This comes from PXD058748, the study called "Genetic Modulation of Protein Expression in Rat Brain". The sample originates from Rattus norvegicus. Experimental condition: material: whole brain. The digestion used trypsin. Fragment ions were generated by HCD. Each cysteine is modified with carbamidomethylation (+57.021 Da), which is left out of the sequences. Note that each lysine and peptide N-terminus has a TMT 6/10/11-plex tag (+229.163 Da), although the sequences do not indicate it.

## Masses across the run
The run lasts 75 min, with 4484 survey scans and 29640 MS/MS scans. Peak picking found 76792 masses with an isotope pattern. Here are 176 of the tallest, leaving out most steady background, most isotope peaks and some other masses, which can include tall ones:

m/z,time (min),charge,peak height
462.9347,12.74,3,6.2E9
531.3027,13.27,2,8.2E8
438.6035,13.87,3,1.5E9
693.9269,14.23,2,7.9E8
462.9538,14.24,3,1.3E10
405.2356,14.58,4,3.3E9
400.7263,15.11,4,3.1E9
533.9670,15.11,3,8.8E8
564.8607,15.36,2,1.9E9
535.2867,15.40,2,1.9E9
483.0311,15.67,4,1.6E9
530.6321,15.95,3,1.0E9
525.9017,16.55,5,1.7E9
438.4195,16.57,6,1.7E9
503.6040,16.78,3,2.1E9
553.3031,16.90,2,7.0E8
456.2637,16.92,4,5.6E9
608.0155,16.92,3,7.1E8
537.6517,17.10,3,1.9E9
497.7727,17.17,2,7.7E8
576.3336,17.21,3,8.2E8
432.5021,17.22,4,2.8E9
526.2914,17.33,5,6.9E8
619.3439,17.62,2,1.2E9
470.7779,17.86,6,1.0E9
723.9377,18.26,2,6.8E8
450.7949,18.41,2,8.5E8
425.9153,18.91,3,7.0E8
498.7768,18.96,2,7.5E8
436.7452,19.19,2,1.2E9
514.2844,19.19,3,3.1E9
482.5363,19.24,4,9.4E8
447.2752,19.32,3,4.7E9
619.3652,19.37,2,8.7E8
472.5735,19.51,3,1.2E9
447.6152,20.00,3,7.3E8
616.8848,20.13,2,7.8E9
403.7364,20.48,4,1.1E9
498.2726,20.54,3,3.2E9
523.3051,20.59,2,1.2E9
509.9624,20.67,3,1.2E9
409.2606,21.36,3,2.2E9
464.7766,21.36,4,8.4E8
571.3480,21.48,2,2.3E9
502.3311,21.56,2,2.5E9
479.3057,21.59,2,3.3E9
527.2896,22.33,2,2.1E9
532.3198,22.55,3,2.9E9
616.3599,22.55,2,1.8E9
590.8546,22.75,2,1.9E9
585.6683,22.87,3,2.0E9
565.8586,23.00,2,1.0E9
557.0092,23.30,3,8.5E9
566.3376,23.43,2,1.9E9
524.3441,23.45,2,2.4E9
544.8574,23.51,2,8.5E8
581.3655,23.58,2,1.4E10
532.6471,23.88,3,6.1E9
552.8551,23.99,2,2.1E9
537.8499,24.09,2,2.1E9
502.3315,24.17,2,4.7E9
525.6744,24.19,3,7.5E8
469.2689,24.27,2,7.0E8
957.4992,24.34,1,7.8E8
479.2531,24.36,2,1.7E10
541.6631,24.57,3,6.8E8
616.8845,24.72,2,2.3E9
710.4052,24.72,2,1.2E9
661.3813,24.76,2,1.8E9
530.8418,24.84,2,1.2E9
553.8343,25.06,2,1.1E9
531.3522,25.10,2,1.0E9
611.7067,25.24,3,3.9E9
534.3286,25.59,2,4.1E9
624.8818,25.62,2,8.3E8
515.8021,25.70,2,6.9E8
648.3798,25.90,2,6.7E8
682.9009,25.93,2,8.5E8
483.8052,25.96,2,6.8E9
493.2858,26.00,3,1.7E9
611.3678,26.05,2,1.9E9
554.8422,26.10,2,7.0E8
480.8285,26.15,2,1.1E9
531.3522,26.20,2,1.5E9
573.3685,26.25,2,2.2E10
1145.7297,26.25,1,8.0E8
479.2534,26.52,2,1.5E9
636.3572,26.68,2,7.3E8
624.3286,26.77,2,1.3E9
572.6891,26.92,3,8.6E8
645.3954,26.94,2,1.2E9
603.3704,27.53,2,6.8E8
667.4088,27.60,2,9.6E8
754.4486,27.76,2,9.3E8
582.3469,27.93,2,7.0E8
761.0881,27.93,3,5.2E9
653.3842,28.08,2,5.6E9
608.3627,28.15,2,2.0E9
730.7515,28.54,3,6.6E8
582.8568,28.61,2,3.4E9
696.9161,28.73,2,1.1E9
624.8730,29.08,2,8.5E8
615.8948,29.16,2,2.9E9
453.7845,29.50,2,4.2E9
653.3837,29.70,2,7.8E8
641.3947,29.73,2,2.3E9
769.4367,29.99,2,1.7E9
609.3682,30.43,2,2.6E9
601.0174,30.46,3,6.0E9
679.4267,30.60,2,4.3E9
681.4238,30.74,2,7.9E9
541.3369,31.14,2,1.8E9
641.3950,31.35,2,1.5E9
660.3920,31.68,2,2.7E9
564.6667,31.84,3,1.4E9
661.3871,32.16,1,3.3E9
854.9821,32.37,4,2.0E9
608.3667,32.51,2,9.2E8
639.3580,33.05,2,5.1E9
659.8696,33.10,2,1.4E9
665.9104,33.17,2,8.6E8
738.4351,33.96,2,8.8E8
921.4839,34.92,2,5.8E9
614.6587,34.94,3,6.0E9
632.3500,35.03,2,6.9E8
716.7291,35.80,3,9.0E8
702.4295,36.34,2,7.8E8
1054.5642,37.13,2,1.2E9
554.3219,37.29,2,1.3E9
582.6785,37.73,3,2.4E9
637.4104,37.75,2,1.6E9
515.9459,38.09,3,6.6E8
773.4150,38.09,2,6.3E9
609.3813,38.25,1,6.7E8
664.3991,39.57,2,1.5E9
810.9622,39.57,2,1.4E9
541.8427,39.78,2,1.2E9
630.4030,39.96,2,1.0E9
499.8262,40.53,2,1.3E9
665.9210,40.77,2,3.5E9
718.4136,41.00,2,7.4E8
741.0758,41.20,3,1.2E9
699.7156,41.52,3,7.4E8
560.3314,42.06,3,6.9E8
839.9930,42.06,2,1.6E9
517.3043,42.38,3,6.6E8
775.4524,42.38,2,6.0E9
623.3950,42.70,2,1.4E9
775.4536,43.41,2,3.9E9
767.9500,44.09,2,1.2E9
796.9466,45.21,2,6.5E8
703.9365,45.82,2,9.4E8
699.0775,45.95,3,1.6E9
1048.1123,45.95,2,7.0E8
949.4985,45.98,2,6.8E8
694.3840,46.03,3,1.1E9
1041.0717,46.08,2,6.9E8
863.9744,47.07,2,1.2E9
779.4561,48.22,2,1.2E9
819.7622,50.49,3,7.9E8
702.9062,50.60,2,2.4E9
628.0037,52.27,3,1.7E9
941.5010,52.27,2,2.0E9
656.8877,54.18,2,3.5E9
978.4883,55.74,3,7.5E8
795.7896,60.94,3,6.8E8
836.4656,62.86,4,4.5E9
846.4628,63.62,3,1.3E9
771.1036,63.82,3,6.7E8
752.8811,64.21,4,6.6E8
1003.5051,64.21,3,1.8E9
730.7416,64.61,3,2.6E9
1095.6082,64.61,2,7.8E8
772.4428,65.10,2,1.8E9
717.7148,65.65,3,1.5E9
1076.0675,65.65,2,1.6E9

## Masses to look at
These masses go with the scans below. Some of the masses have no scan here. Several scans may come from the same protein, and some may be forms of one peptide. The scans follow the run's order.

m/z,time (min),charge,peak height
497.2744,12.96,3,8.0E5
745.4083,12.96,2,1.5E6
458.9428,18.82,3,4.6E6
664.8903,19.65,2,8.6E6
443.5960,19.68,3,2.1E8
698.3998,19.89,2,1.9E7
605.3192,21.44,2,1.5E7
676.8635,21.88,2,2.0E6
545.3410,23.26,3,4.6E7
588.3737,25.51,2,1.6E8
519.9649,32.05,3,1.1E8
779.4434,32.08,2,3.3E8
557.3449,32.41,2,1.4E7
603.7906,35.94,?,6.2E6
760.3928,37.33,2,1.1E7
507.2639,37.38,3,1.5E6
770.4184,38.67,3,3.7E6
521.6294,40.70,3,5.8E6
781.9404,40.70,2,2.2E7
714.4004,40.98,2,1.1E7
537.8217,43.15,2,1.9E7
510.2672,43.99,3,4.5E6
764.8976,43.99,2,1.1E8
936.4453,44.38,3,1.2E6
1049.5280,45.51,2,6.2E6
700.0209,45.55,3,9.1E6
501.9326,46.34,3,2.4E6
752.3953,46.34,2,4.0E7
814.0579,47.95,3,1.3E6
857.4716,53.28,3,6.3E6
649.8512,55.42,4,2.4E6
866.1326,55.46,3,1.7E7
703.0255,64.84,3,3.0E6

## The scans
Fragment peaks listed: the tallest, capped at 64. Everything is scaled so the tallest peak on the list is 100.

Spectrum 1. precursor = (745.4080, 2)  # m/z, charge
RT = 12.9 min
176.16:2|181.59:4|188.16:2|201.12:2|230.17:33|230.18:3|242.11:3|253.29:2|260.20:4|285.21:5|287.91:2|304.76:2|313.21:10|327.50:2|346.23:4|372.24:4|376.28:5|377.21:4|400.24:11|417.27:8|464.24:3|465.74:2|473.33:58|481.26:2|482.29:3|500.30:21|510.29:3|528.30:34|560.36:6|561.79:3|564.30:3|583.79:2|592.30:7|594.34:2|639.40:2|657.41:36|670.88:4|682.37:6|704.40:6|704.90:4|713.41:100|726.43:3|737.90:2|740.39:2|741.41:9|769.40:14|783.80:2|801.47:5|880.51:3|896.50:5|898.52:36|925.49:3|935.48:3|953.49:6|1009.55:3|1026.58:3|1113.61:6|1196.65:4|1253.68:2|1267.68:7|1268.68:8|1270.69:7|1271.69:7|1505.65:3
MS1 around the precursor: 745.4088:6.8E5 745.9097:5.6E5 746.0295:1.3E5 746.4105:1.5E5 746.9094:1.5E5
Ranking:
- M(ox)SQPGSPSPK, high, 99%
Protein: Chromodomain-helicase-DNA-binding protein 4 (Chd4, E9PU01)
Annotated peaks: 230.17 intact tag | 242.11 internal-PGS | 376.28 y1 | 377.21 b1 | 400.24 b2-CH4SO | 464.24 b2 | 473.33 y2 | 528.30 b3-CH4SO | 560.36 y3 | 564.30 a3 | 592.30 b3 | 639.40 y4-H2O | 657.41 y4 | 682.37 b5-CH4SO | 713.41 prec-CH4SO^2+ | 726.43 y5-H2O | 769.40 b6-CH4SO | 801.47 y6 | 880.51 y7-H2O | 898.52 y7 | 953.49 b8-CH4SO | 1009.55 y8-NH3 | 1026.58 y8 | 1113.61 y9

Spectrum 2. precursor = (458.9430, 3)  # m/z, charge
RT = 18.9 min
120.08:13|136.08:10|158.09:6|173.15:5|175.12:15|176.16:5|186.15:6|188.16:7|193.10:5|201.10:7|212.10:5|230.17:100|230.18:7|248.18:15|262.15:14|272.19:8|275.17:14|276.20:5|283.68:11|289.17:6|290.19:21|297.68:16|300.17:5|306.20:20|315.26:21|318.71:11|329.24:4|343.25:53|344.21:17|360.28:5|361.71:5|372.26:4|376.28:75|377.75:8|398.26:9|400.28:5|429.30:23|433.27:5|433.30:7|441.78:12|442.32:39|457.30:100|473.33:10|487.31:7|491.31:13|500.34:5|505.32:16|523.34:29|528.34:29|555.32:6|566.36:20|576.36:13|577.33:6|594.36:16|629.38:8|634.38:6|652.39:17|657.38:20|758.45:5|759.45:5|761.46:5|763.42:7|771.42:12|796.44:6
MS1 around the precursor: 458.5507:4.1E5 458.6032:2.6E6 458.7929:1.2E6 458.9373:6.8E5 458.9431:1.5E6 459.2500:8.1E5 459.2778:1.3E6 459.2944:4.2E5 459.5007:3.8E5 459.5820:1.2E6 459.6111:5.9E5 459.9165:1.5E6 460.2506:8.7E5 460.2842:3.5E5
Ranking:
- IVHGYAEK, high, 99%
Protein: Zinc finger protein 652 (Znf652, A1L1J6)
Annotated peaks: 136.08 imm(Y) | 230.17 intact tag | 290.19 b3^2+ | 315.26 a1 | 318.71 b4^2+ | 343.25 b1 | 376.28 y1 | 442.32 b2 | 487.31 y2-H2O | 505.32 y2 | 576.36 y3 | 796.44 y5

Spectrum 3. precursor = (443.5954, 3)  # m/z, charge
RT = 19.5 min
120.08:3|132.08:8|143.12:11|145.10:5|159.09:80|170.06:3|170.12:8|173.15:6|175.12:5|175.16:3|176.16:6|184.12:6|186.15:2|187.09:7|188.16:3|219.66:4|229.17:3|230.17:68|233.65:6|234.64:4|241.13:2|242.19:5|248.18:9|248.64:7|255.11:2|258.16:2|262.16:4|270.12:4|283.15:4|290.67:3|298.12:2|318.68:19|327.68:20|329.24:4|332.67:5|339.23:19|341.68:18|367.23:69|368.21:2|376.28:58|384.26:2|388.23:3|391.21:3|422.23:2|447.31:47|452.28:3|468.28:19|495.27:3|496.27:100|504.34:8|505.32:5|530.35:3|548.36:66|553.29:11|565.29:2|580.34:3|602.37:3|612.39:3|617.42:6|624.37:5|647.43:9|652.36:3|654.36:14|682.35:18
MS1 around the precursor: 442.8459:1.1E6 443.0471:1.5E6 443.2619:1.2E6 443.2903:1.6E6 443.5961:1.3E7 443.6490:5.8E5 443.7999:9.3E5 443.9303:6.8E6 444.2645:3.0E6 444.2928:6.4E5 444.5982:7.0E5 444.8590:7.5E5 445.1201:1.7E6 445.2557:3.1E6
Ranking:
- HEWVTAK, fairly high, 95%
Protein: Glycine cleavage system H protein, mitochondrial (Gcsh, Q5I0P2)
Annotated peaks: 159.09 imm(W) | 184.12 b1^2+ | 230.17 intact tag | 248.64 b2^2+ | 332.67 b3-H2O^2+ | 339.23 a1 | 341.68 b3^2+ | 367.23 b1 | 376.28 y1 | 391.21 b4^2+ | 447.31 y2 | 468.28 a2 | 496.27 b2 | 530.35 y3-H2O | 548.36 y3 | 647.43 y4 | 654.36 a3 | 682.35 b3

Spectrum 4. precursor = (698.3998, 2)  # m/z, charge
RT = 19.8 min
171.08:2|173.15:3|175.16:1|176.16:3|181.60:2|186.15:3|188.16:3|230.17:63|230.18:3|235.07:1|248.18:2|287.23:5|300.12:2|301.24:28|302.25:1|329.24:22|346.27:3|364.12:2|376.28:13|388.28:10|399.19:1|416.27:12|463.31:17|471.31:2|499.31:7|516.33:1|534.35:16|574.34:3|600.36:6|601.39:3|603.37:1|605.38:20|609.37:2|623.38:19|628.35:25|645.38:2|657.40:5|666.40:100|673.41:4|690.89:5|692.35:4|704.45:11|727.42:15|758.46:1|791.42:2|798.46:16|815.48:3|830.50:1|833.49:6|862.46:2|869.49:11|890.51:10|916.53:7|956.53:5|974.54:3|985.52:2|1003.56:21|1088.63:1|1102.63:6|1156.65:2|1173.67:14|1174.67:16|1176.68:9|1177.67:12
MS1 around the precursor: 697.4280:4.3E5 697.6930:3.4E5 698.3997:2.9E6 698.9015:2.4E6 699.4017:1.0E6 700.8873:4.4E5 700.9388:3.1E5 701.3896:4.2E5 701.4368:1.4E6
Ranking:
- VSM(ox)EVAASK, high, 99%
Protein: 1-acylglycerol-3-phosphate O-acyltransferase 3 (Predicted), isoform CRA_b (Agpat3, A6JK33)
Annotated peaks: 230.17 intact tag | 301.24 a1 | 329.24 b1 | 364.12 internal-SM(ox)E | 376.28 y1 | 388.28 a2 | 416.27 b2 | 463.31 y2 | 499.31 b3-CH4SO | 516.33 y3-H2O | 534.35 y3 | 605.38 y4 | 628.35 b4-CH4SO | 666.40 prec-CH4SO^2+ | 692.35 b4 | 704.45 y5 | 727.42 b5-CH4SO | 791.42 b5 | 798.46 b6-CH4SO | 815.48 y6-H2O | 833.49 y6 | 862.46 b6 | 869.49 b7-CH4SO | 916.53 y7-CH4SO | 956.53 b8-CH4SO | 1003.56 y8-CH4SO

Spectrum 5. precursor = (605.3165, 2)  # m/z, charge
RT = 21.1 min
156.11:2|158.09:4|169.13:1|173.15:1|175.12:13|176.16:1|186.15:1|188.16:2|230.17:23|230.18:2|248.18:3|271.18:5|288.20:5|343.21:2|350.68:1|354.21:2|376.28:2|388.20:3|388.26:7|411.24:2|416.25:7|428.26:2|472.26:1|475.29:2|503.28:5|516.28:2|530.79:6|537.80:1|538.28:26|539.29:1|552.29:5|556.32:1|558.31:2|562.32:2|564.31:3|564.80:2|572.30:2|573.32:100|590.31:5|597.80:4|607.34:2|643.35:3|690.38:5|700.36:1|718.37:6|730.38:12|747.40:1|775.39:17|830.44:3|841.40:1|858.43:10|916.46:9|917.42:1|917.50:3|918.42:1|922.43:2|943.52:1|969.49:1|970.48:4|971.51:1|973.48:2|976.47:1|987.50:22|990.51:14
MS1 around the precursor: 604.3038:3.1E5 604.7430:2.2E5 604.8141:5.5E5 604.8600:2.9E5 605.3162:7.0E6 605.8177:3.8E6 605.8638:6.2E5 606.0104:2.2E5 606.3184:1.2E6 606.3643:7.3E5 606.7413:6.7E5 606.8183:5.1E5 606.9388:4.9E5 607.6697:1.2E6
Ranking:
- WSSQGM(ox)LR, high, 99%
Protein: Heat shock 70 kDa protein 12A (Hspa12a, A0A8I6A691)
Annotated peaks: 158.09 y1-NH3 | 175.12 y1 | 230.17 intact tag | 271.18 y2-NH3 | 288.20 y2 | 388.26 a1 | 416.25 b1 | 428.26 y4-CH4SO | 475.29 a2 | 503.28 b2 | 556.32 y5-CH4SO | 562.32 a3 | 572.30 b3-H2O | 573.32 prec-CH4SO^2+ | 590.31 b3 | 643.35 y6-CH4SO | 690.38 a4 | 700.36 b4-H2O | 718.37 b4 | 730.38 y7-CH4SO | 747.40 a5 | 775.39 b5 | 858.43 b6-CH4SO | 922.43 b6 | 971.51 b7-CH4SO

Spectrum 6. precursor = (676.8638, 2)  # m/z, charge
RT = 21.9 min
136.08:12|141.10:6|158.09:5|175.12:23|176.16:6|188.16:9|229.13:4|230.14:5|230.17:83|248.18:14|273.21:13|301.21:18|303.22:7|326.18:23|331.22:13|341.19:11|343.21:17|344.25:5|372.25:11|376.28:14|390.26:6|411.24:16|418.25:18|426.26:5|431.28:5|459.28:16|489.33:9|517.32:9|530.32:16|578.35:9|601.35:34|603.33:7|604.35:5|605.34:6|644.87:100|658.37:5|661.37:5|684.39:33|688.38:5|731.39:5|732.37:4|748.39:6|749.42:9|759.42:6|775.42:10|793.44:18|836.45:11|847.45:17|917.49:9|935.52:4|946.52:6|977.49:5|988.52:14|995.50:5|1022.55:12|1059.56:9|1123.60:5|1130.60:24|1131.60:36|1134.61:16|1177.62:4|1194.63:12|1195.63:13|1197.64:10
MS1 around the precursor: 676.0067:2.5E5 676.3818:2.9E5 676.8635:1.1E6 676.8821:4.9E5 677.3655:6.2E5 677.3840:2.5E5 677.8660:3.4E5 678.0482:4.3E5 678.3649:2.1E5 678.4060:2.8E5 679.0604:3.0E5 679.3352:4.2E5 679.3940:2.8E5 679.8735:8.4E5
Ranking:
- AASAAM(ox)YVPAR, high, 99%
Protein: SH3 and multiple ankyrin repeat domains protein 1 (Shank1, Q9WV48)
Annotated peaks: 136.08 imm(Y) | 158.09 y1-NH3 | 175.12 y1 | 229.13 y2-NH3 | 230.17 intact tag | 273.21 a1 | 301.21 b1 | 326.18 y3-NH3 | 343.21 y3 | 344.25 a2 | 372.25 b2 | 431.28 a3 | 459.28 b3 | 530.32 b4 | 601.35 b5 | 605.34 y5 | 644.87 prec-CH4SO^2+ | 684.39 b6-CH4SO | 688.38 y6-CH4SO | 748.39 b6 | 759.42 y7-CH4SO | 847.45 b7-CH4SO | 917.49 y9-CH4SO | 946.52 b8-CH4SO | 988.52 y10-CH4SO

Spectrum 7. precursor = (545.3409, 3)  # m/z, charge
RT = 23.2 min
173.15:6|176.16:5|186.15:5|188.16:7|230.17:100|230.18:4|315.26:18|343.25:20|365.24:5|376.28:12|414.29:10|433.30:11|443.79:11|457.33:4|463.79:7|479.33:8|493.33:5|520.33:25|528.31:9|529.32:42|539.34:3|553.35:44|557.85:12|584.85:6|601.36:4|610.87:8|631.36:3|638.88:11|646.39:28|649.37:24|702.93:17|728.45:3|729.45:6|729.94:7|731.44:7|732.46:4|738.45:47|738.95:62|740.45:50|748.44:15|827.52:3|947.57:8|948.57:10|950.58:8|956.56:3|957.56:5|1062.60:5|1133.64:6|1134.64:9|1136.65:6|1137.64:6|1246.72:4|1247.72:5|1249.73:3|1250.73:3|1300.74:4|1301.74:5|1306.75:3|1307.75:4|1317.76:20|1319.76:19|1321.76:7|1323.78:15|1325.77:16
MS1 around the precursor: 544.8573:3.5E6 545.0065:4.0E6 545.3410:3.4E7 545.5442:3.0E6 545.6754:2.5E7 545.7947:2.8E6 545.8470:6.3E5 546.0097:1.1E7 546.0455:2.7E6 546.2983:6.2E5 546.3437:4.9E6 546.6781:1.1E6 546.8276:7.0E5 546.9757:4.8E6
Ranking:
- IADKVESGK, high, 99%
Protein: Phosphatidylinositol-3,5-bisphosphate 3-phosphatase MTMR2 (Mtmr2, A6JN73)
Annotated peaks: 230.17 intact tag | 315.26 a1 | 343.25 b1 | 376.28 y1 | 414.29 b2 | 433.30 y2 | 443.79 b4^2+ | 493.33 b5^2+ | 520.33 y3 | 529.32 b3 | 539.34 prec-H2O^3+ | 553.35 y6^2+ | 557.85 b6^2+ | 601.36 b7^2+ | 610.87 y7^2+ | 631.36 y4-H2O | 646.39 y8^2+ | 649.37 y4 | 748.44 y5

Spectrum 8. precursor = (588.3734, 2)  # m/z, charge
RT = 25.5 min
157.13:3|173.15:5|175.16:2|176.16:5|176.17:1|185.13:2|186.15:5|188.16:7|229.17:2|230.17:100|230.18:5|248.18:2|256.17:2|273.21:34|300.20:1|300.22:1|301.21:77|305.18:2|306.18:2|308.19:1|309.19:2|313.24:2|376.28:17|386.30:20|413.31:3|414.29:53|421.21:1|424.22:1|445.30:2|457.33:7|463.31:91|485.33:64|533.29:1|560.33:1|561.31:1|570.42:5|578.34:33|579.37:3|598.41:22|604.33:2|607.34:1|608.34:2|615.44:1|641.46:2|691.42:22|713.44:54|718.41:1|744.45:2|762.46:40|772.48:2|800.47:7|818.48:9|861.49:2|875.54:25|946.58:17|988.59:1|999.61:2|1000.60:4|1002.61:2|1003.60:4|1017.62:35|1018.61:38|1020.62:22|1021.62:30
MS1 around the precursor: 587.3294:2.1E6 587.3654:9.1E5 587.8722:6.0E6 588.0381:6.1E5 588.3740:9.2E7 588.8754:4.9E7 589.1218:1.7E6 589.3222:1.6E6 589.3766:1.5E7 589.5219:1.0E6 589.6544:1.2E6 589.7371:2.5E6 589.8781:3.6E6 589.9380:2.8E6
Ranking:
- AIAIDSK, medium, 80%
- ALALDSK, very low, 20%
I/L variants: identical fragment masses.
Protein: Small glutamine-rich tetratricopeptide repeat-containing protein beta (Sgtb, Q80W98)
Annotated peaks for the leading candidate: 157.13 internal-IA-CO | 185.13 internal-IA | 230.17 intact tag | 273.21 a1 | 301.21 b1 | 376.28 y1 | 386.30 a2 | 414.29 b2 | 445.30 y2-H2O | 457.33 a3 | 463.31 y2 | 485.33 b3 | 560.33 y3-H2O | 561.31 y3-NH3 | 570.42 a4 | 578.34 y3 | 579.37 prec-H2O^2+ | 598.41 b4 | 691.42 y4 | 713.44 b5 | 744.45 y5-H2O | 762.46 y5 | 772.48 a6 | 800.47 b6 | 875.54 y6

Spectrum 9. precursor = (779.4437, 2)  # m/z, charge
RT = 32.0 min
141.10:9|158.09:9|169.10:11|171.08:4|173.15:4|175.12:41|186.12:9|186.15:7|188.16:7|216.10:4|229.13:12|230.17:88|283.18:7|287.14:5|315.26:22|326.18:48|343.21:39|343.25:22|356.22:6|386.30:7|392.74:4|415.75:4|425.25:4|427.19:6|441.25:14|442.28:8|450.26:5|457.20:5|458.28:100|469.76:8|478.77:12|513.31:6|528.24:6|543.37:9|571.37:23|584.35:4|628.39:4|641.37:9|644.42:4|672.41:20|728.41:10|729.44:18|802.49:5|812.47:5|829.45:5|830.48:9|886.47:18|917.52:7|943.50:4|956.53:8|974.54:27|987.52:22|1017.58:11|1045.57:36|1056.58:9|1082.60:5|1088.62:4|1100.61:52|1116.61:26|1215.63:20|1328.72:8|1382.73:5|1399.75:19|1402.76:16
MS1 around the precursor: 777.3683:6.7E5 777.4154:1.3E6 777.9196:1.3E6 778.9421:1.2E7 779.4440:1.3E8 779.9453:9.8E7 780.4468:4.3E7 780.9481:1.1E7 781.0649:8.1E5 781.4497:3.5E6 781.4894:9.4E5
Ranking:
- LDLTGTSGAAVPAR, high, 99%
Protein: Heat shock 70 kDa protein 12A (Hspa12a, A0A8I6A691)
Annotated peaks: 141.10 internal-PA-CO | 158.09 y1-NH3 | 169.10 internal-PA | 175.12 y1 | 216.10 internal-SGA | 229.13 y2-NH3 | 230.17 intact tag | 287.14 internal-SGAA | 315.26 a1 | 326.18 y3-NH3 | 343.21 y3 | 343.25 b1 | 425.25 y4-NH3 | 442.28 y4 | 458.28 b2 | 513.31 y5 | 543.37 a3 | 571.37 b3 | 584.35 y6 | 641.37 y7 | 644.42 a4 | 672.41 b4 | 728.41 y8 | 729.44 b5 | 802.49 a6 | 812.47 b6-H2O | 829.45 y9 | 830.48 b6 | 886.47 y10 | 917.52 b7 | 956.53 b8-H2O | 974.54 b8 | 987.52 y11 | 1017.58 a9 | 1045.57 b9 | 1082.60 y12-H2O | 1088.62 a10 | 1100.61 y12 | 1116.61 b10 | 1215.63 y13

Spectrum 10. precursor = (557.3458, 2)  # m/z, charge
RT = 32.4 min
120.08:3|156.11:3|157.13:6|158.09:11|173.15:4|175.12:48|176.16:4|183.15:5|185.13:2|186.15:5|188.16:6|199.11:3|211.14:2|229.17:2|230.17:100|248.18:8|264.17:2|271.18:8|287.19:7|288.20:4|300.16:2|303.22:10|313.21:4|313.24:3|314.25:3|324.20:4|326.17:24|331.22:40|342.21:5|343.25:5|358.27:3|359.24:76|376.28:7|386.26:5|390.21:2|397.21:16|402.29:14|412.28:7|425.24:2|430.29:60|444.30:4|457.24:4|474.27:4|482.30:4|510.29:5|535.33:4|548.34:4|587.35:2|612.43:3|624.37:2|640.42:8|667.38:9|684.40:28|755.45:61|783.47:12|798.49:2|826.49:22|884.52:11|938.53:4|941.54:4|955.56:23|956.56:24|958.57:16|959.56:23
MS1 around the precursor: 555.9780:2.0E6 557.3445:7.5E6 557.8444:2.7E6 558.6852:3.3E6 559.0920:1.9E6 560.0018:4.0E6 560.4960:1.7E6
Ranking:
- TVPLDALR, high, 99%
Protein: Adhesion G protein-coupled receptor B1 (Adgrb1, C0HL12)
Annotated peaks: 157.13 internal-AL-CO | 158.09 y1-NH3 | 175.12 y1 | 183.15 internal-PL-CO | 185.13 internal-AL | 211.14 internal-PL | 230.17 intact tag | 271.18 y2-NH3 | 288.20 y2 | 300.16 internal-LDA | 303.22 a1 | 326.17 internal-PLD | 331.22 b1 | 342.21 y3-NH3 | 359.24 y3 | 397.21 internal-PLDA | 402.29 a2 | 412.28 b2-H2O | 425.24 internal-VPLD | 430.29 b2 | 457.24 y4-NH3 | 474.27 y4 | 510.29 internal-PLDAL | 548.34 prec-H2O^2+ | 587.35 y5 | 612.43 a4 | 640.42 b4 | 667.38 y6-NH3 | 684.40 y6 | 755.45 b5 | 783.47 y7 | 798.49 a6 | 826.49 b6

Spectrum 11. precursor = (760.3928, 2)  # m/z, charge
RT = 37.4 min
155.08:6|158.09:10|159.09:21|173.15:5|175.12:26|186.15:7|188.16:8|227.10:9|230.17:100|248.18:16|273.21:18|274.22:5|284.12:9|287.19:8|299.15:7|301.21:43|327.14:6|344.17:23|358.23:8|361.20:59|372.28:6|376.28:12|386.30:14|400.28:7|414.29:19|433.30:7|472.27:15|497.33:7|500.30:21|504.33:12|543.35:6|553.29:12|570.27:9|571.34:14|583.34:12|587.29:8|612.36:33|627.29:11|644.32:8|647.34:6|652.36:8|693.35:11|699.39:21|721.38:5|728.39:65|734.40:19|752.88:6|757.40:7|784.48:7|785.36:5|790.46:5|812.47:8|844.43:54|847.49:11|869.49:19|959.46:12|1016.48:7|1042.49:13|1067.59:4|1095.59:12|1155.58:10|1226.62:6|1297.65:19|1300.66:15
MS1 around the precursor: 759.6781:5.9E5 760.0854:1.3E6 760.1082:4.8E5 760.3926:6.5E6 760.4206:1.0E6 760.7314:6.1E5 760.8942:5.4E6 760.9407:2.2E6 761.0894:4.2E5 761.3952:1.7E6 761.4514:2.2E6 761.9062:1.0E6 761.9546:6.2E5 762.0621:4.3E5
Ranking:
- ALM(ox)DSLGPEWR, high, 99%
Protein: Mitochondrial import receptor subunit TOM34 (Tomm34, Q3KRD5)
Annotated peaks: 158.09 y1-NH3 | 159.09 imm(W) | 175.12 y1 | 230.17 intact tag | 273.21 a1 | 284.12 internal-GPE | 301.21 b1 | 344.17 y2-NH3 | 361.20 y2 | 386.30 a2 | 414.29 b2 | 497.33 b3-CH4SO | 570.27 y4-NH3 | 587.29 y4 | 612.36 b4-CH4SO | 627.29 y5-NH3 | 644.32 y5 | 699.39 b5-CH4SO | 728.39 prec-CH4SO^2+ | 757.40 y6 | 812.47 b6-CH4SO | 844.43 y7 | 869.49 b7-CH4SO | 959.46 y8 | 1042.49 y9-CH4SO | 1095.59 b9-CH4SO | 1155.58 y10-CH4SO

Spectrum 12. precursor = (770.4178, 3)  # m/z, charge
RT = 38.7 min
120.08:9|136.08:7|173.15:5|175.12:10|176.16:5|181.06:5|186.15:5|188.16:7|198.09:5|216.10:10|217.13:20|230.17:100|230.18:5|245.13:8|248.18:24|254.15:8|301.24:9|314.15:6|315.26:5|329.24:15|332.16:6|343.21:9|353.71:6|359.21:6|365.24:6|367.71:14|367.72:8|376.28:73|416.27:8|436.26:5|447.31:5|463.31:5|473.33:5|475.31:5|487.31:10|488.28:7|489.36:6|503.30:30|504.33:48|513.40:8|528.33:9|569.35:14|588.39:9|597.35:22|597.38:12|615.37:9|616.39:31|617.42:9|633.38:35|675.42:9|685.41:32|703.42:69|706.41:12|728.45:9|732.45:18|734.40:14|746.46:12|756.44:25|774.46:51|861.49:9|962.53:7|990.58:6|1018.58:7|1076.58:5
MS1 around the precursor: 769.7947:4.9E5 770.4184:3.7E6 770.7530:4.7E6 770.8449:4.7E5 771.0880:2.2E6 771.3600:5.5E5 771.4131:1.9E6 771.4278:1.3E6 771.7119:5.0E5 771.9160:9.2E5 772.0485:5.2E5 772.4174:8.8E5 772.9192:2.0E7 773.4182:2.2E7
Ranking:
- VSSLSAPFSQNTEVEQK, high, 99%
Protein: Ribosomal protein S6 kinase related (Bltp2, F1LSX1)
Annotated peaks: 120.08 imm(F) | 198.09 internal-SQ-H2O | 216.10 internal-SQ | 217.13 internal-PF-CO | 230.17 intact tag | 245.13 internal-PF | 301.24 a1 | 314.15 internal-PFS-H2O | 329.24 b1 | 332.16 internal-PFS | 376.28 y1 | 416.27 b2 | 475.31 a3 | 487.31 y2-NH3 | 503.30 b3 | 504.33 y2 | 588.39 a4 | 615.37 y3-H2O | 616.39 b4 | 633.38 y3 | 675.42 a5 | 685.41 b5-H2O | 703.42 b5 | 732.45 y4 | 746.46 a6 | 756.44 b6-H2O | 774.46 b6 | 861.49 y5 | 962.53 y6 | 990.58 a8 | 1018.58 b8 | 1076.58 y7

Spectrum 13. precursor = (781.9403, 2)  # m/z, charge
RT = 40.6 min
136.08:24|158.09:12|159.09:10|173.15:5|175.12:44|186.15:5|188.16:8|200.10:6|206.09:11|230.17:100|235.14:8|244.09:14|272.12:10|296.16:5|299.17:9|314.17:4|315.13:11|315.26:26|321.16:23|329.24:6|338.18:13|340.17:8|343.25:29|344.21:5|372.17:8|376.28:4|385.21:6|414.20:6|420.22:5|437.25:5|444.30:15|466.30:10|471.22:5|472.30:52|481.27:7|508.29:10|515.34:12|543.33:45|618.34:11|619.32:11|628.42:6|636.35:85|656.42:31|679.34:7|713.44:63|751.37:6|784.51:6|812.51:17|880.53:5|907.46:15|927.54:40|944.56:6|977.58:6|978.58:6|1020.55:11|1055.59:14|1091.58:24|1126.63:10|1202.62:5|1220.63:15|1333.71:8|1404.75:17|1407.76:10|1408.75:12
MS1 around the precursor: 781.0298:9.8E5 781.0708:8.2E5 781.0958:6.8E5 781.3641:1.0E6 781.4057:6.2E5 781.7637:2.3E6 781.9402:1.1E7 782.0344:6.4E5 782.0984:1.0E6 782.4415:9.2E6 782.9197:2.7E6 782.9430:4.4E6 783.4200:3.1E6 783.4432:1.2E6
Ranking:
- LEALGVDQAVYR, high, 99%
Protein: Coiled-coil domain-containing protein 43 (Ccdc43, Q5BK07)
Annotated peaks: 136.08 imm(Y) | 158.09 y1-NH3 | 175.12 y1 | 200.10 internal-QA | 230.17 intact tag | 244.09 internal-DQ | 272.12 internal-GVD | 296.16 internal-EAL-H2O | 299.17 internal-QAV | 314.17 internal-EAL | 315.13 internal-DQA | 315.26 a1 | 321.16 y2-NH3 | 338.18 y2 | 343.25 b1 | 385.21 internal-LGVD | 414.20 internal-VDQA | 420.22 y3-NH3 | 437.25 y3 | 444.30 a2 | 472.30 b2 | 508.29 y4 | 515.34 a3 | 543.33 b3 | 619.32 y5-NH3 | 628.42 a4 | 636.35 y5 | 656.42 b4 | 713.44 b5 | 751.37 y6 | 784.51 a6 | 812.51 b6 | 907.46 y8 | 927.54 b7 | 1020.55 y9 | 1055.59 b8 | 1091.58 y10 | 1126.63 b9 | 1202.62 y11-H2O | 1220.63 y11

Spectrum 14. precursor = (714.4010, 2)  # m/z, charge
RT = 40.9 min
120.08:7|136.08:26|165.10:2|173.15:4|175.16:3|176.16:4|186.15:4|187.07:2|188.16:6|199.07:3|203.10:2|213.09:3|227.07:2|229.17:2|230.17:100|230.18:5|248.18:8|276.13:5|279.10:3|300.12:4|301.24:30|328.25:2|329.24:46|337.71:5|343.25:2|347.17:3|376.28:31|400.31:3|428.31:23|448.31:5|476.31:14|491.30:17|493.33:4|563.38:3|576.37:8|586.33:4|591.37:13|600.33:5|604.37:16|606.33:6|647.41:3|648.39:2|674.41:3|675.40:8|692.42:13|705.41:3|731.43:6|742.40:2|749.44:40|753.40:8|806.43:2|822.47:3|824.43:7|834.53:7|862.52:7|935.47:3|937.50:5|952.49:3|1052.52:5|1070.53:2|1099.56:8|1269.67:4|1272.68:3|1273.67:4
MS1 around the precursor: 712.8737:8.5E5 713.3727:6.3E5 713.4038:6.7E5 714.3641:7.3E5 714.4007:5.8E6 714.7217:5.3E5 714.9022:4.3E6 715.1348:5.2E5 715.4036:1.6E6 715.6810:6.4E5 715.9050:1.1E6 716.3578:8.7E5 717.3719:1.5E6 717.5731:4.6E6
Ranking:
- VFQAFDDK, high, 99%
Protein: Complement C5 (C5, P08650)
Annotated peaks: 120.08 imm(F) | 230.17 intact tag | 301.24 a1 | 329.24 b1 | 347.17 internal-FQA | 376.28 y1 | 448.31 a2 | 476.31 b2 | 491.30 y2 | 576.37 a3 | 604.37 b3 | 606.33 y3 | 647.41 a4 | 675.40 b4 | 753.40 y4 | 806.43 y5-H2O | 822.47 b5 | 824.43 y5 | 935.47 y6-NH3 | 937.50 b6 | 952.49 y6 | 1052.52 b7 | 1099.56 y7

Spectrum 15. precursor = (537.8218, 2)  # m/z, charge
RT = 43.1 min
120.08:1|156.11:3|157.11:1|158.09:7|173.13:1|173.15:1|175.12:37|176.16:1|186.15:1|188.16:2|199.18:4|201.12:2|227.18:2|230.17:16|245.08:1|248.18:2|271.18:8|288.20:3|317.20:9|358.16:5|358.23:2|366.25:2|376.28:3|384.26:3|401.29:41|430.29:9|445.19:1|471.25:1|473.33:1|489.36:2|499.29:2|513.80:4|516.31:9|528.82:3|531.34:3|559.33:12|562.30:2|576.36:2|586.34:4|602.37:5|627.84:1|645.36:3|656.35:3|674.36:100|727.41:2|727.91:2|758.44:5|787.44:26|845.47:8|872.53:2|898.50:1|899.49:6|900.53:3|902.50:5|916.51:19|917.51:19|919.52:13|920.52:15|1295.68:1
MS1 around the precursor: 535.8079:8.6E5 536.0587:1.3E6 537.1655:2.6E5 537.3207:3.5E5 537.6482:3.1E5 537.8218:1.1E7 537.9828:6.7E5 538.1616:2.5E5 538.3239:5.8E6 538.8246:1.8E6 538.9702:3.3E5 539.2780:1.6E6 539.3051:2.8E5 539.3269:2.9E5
Ranking:
- SLEDLLR, medium, 80%
- SLEDLIR, very low, 20%
I/L variants: identical fragment masses.
Protein: Guanylate cyclase 2D (Gucy2d, P51839)
Annotated peaks for the leading candidate: 157.11 y1-H2O | 158.09 y1-NH3 | 175.12 y1 | 199.18 internal-LL-CO | 227.18 internal-LL | 230.17 intact tag | 245.08 internal-ED | 271.18 y2-NH3 | 288.20 y2 | 317.20 b1 | 358.16 internal-LED | 384.26 y3-NH3 | 401.29 y3 | 430.29 b2 | 471.25 internal-LEDL | 499.29 y4-NH3 | 516.31 y4 | 528.82 prec-H2O^2+ | 531.34 a3 | 559.33 b3 | 645.36 y5 | 656.35 b4-H2O | 674.36 b4 | 758.44 y6 | 787.44 b5 | 872.53 a6 | 900.53 b6

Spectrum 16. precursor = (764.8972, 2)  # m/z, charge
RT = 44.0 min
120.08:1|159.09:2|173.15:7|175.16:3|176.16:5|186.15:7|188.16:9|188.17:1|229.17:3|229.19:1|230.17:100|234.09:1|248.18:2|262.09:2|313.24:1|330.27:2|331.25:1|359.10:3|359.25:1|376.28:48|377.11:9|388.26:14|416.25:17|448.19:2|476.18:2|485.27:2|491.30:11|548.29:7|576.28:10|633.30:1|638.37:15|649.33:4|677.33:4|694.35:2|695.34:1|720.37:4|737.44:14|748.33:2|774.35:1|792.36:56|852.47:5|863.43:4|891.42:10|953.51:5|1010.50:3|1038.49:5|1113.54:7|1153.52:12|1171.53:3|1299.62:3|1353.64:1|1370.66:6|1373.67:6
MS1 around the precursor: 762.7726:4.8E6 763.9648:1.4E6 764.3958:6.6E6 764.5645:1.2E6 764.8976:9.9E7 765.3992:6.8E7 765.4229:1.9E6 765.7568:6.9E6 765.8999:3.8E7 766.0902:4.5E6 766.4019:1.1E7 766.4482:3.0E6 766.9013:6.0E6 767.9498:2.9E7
Ranking:
- WCTDVFDK, high, 99%
Protein: Heat shock 70 kDa protein 12A (Hspa12a, A0A8I6A691)
Annotated peaks: 120.08 imm(F) | 159.09 imm(W) | 230.17 intact tag | 234.09 internal-CT-CO | 262.09 internal-CT | 359.10 internal-CTD-H2O | 359.25 y1-NH3 | 376.28 y1 | 377.11 internal-CTD | 388.26 a1 | 416.25 b1 | 476.18 internal-CTDV | 491.30 y2 | 548.29 a2 | 576.28 b2 | 638.37 y3 | 649.33 a3 | 677.33 b3 | 737.44 y4 | 774.35 b4-H2O | 792.36 b4 | 852.47 y5 | 863.43 a5 | 891.42 b5 | 953.51 y6 | 1010.50 a6 | 1038.49 b6 | 1113.54 y7 | 1153.52 b7

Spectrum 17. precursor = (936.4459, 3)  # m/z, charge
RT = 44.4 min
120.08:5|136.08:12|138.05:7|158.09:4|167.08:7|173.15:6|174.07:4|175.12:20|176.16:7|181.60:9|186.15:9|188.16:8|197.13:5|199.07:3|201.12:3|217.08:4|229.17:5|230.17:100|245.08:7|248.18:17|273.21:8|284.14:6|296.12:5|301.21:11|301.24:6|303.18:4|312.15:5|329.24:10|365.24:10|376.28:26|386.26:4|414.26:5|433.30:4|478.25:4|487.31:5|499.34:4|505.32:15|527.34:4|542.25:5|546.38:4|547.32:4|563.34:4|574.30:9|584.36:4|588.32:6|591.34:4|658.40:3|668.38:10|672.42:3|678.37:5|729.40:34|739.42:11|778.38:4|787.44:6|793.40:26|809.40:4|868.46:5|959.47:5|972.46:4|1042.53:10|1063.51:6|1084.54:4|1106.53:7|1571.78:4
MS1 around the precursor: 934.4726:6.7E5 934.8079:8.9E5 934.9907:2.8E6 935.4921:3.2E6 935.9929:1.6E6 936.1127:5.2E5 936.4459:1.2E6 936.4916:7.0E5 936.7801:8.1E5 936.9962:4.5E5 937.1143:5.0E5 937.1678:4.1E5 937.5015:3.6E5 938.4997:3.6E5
Ranking:
- M(ox)TLSDPSELDELM(ox)SEEAYEK, high, 99%
Protein: Glycine cleavage system H protein, mitochondrial (Gcsh, Q5I0P2)
Annotated peaks: 136.08 imm(Y) | 230.17 intact tag | 376.28 y1 | 414.26 b2-CH4SO | 478.25 b2 | 487.31 y2-H2O | 505.32 y2 | 527.34 b3-CH4SO | 542.25 internal-PSELD | 563.34 a3 | 591.34 b3 | 668.38 y3 | 678.37 b4 | 729.40 b5-CH4SO | 739.42 y4 | 793.40 b5 | 868.46 y5 | 959.47 b7-H2O | 1042.53 b8-CH4SO | 1084.54 y7 | 1106.53 b8

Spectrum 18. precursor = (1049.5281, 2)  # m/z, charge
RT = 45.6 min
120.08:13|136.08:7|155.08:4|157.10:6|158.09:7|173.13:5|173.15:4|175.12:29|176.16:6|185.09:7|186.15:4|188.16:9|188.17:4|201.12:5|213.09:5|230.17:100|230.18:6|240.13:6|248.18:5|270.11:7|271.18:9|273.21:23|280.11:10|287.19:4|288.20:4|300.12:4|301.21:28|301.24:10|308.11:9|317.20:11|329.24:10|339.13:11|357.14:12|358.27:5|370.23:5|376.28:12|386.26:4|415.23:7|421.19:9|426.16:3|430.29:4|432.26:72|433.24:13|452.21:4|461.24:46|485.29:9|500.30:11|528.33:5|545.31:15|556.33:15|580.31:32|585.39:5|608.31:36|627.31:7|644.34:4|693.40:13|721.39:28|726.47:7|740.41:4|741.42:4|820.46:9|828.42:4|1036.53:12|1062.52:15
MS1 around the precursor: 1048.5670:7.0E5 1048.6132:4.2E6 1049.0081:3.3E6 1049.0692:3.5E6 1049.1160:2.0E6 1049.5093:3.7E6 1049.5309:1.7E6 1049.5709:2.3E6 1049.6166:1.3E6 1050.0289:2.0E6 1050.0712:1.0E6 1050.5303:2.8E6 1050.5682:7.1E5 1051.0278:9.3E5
Ranking:
- ACFLVTDYAPSPDGSIR, high, 99%
Protein: Voltage-gated potassium channel KCNC3 (Kcnc3, Q01956)
Annotated peaks: 120.08 imm(F) | 136.08 imm(Y) | 157.10 internal-PS-CO | 158.09 y1-NH3 | 173.13 internal-VT-CO | 175.12 y1 | 185.09 internal-PS | 201.12 internal-VT | 213.09 internal-PD | 230.17 intact tag | 270.11 internal-PDG | 271.18 y2-NH3 | 273.21 a1 | 280.11 internal-CF-CO | 288.20 y2 | 300.12 internal-SPD | 301.21 b1 | 308.11 internal-CF | 357.14 internal-SPDG | 415.23 y4-NH3 | 421.19 internal-CFL | 432.26 y4 | 433.24 a2 | 461.24 b2 | 580.31 a3 | 608.31 b3 | 627.31 y6-NH3 | 644.34 y6 | 693.40 a4 | 721.39 b4 | 820.46 b5 | 828.42 y8 | 1036.53 b7 | 1062.52 y10

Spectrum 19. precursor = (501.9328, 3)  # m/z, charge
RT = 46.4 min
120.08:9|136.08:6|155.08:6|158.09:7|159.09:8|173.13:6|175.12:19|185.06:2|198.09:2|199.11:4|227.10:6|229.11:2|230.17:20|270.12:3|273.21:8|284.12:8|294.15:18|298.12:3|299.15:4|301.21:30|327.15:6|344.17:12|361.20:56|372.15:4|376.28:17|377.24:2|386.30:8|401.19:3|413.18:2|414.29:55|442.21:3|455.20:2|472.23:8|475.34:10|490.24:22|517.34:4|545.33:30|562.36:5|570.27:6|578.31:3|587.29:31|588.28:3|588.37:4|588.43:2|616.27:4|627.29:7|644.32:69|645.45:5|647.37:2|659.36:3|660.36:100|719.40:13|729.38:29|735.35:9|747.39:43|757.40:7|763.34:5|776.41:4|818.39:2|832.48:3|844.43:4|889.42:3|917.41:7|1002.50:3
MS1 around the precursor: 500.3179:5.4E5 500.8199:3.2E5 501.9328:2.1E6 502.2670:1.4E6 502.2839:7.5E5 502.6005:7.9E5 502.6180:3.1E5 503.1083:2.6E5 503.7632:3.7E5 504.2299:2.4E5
Relative to scan 11, this peptide measures about 15.99 Da lighter. Recurring here: that scan's b1, b2, y1, y2, y4, y5, y6 and y7.
Ranking:
- ALMDSLGPEWR, high, 99%
Protein: Mitochondrial import receptor subunit TOM34 (Tomm34, Q3KRD5)
Annotated peaks: 155.08 internal-GP | 158.09 y1-NH3 | 159.09 imm(W) | 175.12 y1 | 199.11 internal-PE-CO | 227.10 internal-PE | 230.17 intact tag | 273.21 a1 | 284.12 internal-GPE | 294.15 y4^2+ | 301.21 b1 | 344.17 y2-NH3 | 361.20 y2 | 386.30 a2 | 413.18 internal-PEW | 414.29 b2 | 472.23 y3-H2O | 490.24 y3 | 517.34 a3 | 545.33 b3 | 570.27 y4-NH3 | 587.29 y4 | 627.29 y5-NH3 | 644.32 y5 | 660.36 b4 | 719.40 a5 | 729.38 b5-H2O | 747.39 b5 | 757.40 y6 | 844.43 y7

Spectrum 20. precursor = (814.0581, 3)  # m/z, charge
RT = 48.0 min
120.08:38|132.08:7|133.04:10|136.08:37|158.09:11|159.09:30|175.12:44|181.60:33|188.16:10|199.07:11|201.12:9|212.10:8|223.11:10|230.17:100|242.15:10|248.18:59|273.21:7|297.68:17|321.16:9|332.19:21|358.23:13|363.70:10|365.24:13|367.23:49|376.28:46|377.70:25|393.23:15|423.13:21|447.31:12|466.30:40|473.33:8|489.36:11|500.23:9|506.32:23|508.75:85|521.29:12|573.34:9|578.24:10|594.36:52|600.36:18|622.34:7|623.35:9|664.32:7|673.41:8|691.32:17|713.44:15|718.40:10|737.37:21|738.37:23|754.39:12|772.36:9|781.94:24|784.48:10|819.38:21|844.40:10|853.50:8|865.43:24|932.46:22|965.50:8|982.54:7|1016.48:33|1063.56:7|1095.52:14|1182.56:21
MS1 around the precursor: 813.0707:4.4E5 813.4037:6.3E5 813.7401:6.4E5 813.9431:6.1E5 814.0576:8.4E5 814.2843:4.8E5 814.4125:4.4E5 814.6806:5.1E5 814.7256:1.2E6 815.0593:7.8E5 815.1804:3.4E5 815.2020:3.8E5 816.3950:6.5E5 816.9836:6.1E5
Ranking:
- HVQCFDLESYLQLNCER, high, 99%
Protein: Retinoic acid induced 17 (Predicted) (Zmiz1, A6KMH0)
Annotated peaks: 120.08 imm(F) | 133.04 imm(C(cam)) | 136.08 imm(Y) | 158.09 y1-NH3 | 175.12 y1 | 230.17 intact tag | 242.15 internal-LQ | 297.68 b3^2+ | 367.23 b1 | 377.70 b4^2+ | 423.13 internal-CFD | 466.30 b2 | 500.23 b6-NH3^2+ | 508.75 b6^2+ | 578.24 y4 | 594.36 b3 | 664.32 b9-H2O^2+ | 691.32 y5 | 737.37 b4-NH3 | 754.39 b4 | 819.38 y6 | 932.46 y7 | 1016.48 b6 | 1095.52 y8 | 1182.56 y9

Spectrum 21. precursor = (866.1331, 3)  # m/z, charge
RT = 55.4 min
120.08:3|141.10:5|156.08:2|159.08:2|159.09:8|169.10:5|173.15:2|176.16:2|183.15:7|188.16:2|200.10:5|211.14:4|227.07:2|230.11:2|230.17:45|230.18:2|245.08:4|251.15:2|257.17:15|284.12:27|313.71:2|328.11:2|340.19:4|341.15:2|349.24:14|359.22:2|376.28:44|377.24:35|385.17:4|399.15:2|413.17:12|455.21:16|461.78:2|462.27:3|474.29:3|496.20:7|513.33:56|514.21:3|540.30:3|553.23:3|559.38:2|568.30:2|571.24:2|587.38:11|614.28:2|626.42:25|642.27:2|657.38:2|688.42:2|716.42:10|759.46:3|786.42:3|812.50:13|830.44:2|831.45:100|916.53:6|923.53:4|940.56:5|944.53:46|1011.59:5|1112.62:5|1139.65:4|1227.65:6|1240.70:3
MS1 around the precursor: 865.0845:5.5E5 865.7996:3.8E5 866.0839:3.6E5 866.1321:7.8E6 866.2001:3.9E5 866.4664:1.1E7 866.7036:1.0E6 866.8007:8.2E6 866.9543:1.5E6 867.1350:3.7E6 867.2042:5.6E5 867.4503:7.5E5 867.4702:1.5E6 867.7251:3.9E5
Ranking:
- FPLEDIPADETGAAQWLHK, high, 99%
Protein: 1-acylglycerol-3-phosphate O-acyltransferase 3 (Predicted), isoform CRA_b (Agpat3, A6JK33)
Annotated peaks: 120.08 imm(F) | 141.10 internal-PA-CO | 159.08 internal-TG | 159.09 imm(W) | 169.10 internal-PA | 183.15 internal-PL-CO | 200.10 internal-AQ | 211.14 internal-PL | 227.07 internal-ED-H2O | 230.11 internal-TGA | 230.17 intact tag | 245.08 internal-ED | 251.15 internal-LH | 257.17 y2^2+ | 284.12 internal-PAD | 313.71 y3^2+ | 340.19 internal-PLE | 349.24 a1 | 376.28 y1 | 377.24 b1 | 413.17 internal-PADE | 455.21 internal-PLED | 462.27 y5-NH3^2+ | 474.29 b2 | 513.33 y2 | 514.21 internal-PADET | 559.38 a3 | 568.30 internal-PLEDI | 571.24 internal-PADETG | 587.38 b3 | 626.42 y3 | 688.42 a4 | 716.42 b4 | 812.50 y4 | 831.45 b5 | 916.53 a6 | 923.53 y5-NH3 | 940.56 y5 | 944.53 b6 | 1011.59 y6 | 1112.62 b8 | 1139.65 y8 | 1227.65 b9 | 1240.70 y9

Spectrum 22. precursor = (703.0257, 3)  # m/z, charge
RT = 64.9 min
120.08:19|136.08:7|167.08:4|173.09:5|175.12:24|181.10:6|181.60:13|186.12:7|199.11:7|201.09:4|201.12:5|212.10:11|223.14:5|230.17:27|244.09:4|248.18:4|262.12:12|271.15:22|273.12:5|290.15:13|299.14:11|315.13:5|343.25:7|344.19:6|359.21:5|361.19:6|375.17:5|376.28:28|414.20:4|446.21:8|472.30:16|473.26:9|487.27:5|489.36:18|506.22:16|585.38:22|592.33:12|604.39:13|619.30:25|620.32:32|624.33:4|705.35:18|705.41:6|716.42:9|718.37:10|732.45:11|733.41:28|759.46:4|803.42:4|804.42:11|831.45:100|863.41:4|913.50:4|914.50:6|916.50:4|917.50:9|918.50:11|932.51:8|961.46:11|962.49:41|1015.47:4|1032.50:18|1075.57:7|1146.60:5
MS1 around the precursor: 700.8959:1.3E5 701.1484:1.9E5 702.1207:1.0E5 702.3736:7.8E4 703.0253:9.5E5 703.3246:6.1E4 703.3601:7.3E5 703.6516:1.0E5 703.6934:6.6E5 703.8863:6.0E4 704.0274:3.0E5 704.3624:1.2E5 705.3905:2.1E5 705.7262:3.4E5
Ranking:
- LELMDMIAENVLSEDR, high, 99%
Protein: Vacuolar protein sorting-associated protein 33A (Vps33a, Q63615)
Annotated peaks: 173.09 internal-AE-CO | 175.12 y1 | 201.09 internal-AE | 201.12 internal-LS | 230.17 intact tag | 244.09 internal-EN | 273.12 y2-NH3 | 290.15 y2 | 315.13 internal-AEN | 343.25 b1 | 414.20 internal-AENV | 472.30 b2 | 506.22 y4 | 585.38 b3 | 619.30 y5 | 716.42 b4 | 718.37 y6 | 831.45 b5 | 961.46 y8 | 962.49 b6 | 1015.47 y9-NH3 | 1032.50 y9 | 1075.57 b7 | 1146.60 b8

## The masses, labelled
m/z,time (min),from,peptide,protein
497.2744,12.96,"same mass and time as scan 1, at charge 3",M(ox)SQPGSPSPK,Chd4
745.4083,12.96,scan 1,M(ox)SQPGSPSPK,Chd4
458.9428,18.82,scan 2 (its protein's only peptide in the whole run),IVHGYAEK,Znf652 (rests on one peptide)
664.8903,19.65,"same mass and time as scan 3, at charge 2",HEWVTAK,Gcsh
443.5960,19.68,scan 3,HEWVTAK,Gcsh
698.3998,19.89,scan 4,VSM(ox)EVAASK,Agpat3
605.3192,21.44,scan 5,WSSQGM(ox)LR,Hspa12a
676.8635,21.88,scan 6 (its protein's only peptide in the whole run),AASAAM(ox)YVPAR,Shank1 (rests on one peptide)
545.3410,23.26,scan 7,IADKVESGK,Mtmr2
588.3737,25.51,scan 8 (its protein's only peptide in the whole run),AIAIDSK (I or L uncertain),Sgtb (rests on one peptide)
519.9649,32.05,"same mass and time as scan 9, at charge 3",LDLTGTSGAAVPAR,Hspa12a
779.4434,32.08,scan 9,LDLTGTSGAAVPAR,Hspa12a
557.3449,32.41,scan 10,TVPLDALR,Adgrb1
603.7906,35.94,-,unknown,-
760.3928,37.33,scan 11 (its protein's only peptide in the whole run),ALM(ox)DSLGPEWR,Tomm34 (rests on one peptide)
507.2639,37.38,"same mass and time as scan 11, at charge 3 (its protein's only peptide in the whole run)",ALM(ox)DSLGPEWR,Tomm34 (rests on one peptide)
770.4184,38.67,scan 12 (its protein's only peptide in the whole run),VSSLSAPFSQNTEVEQK,Bltp2 (rests on one peptide)
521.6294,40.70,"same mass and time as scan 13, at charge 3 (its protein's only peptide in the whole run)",LEALGVDQAVYR,Ccdc43 (rests on one peptide)
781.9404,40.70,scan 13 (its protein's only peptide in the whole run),LEALGVDQAVYR,Ccdc43 (rests on one peptide)
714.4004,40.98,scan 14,VFQAFDDK,C5
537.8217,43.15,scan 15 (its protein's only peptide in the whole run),SLEDLLR (I or L uncertain),Gucy2d (rests on one peptide)
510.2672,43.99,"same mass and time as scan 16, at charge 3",WCTDVFDK,Hspa12a
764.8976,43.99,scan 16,WCTDVFDK,Hspa12a
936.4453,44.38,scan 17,M(ox)TLSDPSELDELM(ox)SEEAYEK,Gcsh
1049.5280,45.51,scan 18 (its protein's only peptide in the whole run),ACFLVTDYAPSPDGSIR,Kcnc3 (rests on one peptide)
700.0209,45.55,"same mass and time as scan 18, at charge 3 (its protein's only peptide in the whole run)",ACFLVTDYAPSPDGSIR,Kcnc3 (rests on one peptide)
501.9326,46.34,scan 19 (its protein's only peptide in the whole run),ALMDSLGPEWR,Tomm34 (rests on one peptide)
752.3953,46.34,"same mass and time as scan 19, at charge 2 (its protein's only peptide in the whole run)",ALMDSLGPEWR,Tomm34 (rests on one peptide)
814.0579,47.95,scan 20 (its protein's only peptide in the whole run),HVQCFDLESYLQLNCER,Zmiz1 (rests on one peptide)
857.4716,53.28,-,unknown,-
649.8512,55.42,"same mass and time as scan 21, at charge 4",FPLEDIPADETGAAQWLHK,Agpat3
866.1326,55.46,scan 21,FPLEDIPADETGAAQWLHK,Agpat3
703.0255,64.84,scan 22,LELMDMIAENVLSEDR,Vps33a

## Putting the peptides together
- Scans 3 and 17: 2 peptides of Glycine cleavage system H protein, mitochondrial (Gcsh, Q5I0P2). These scans cover residues 54-60 and 144-163 of its 170 residues.
- Scans 4 and 21: 2 peptides of 1-acylglycerol-3-phosphate O-acyltransferase 3 (Predicted), isoform CRA_b (Agpat3, A6JK33). These scans cover residues 187-195 and 258-276 of its 376 residues.
- Scans 5, 9 and 16: 3 peptides of Heat shock 70 kDa protein 12A (Hspa12a, A0A8I6A691). These scans cover residues 451-458, 579-586 and 642-655 of its 691 residues.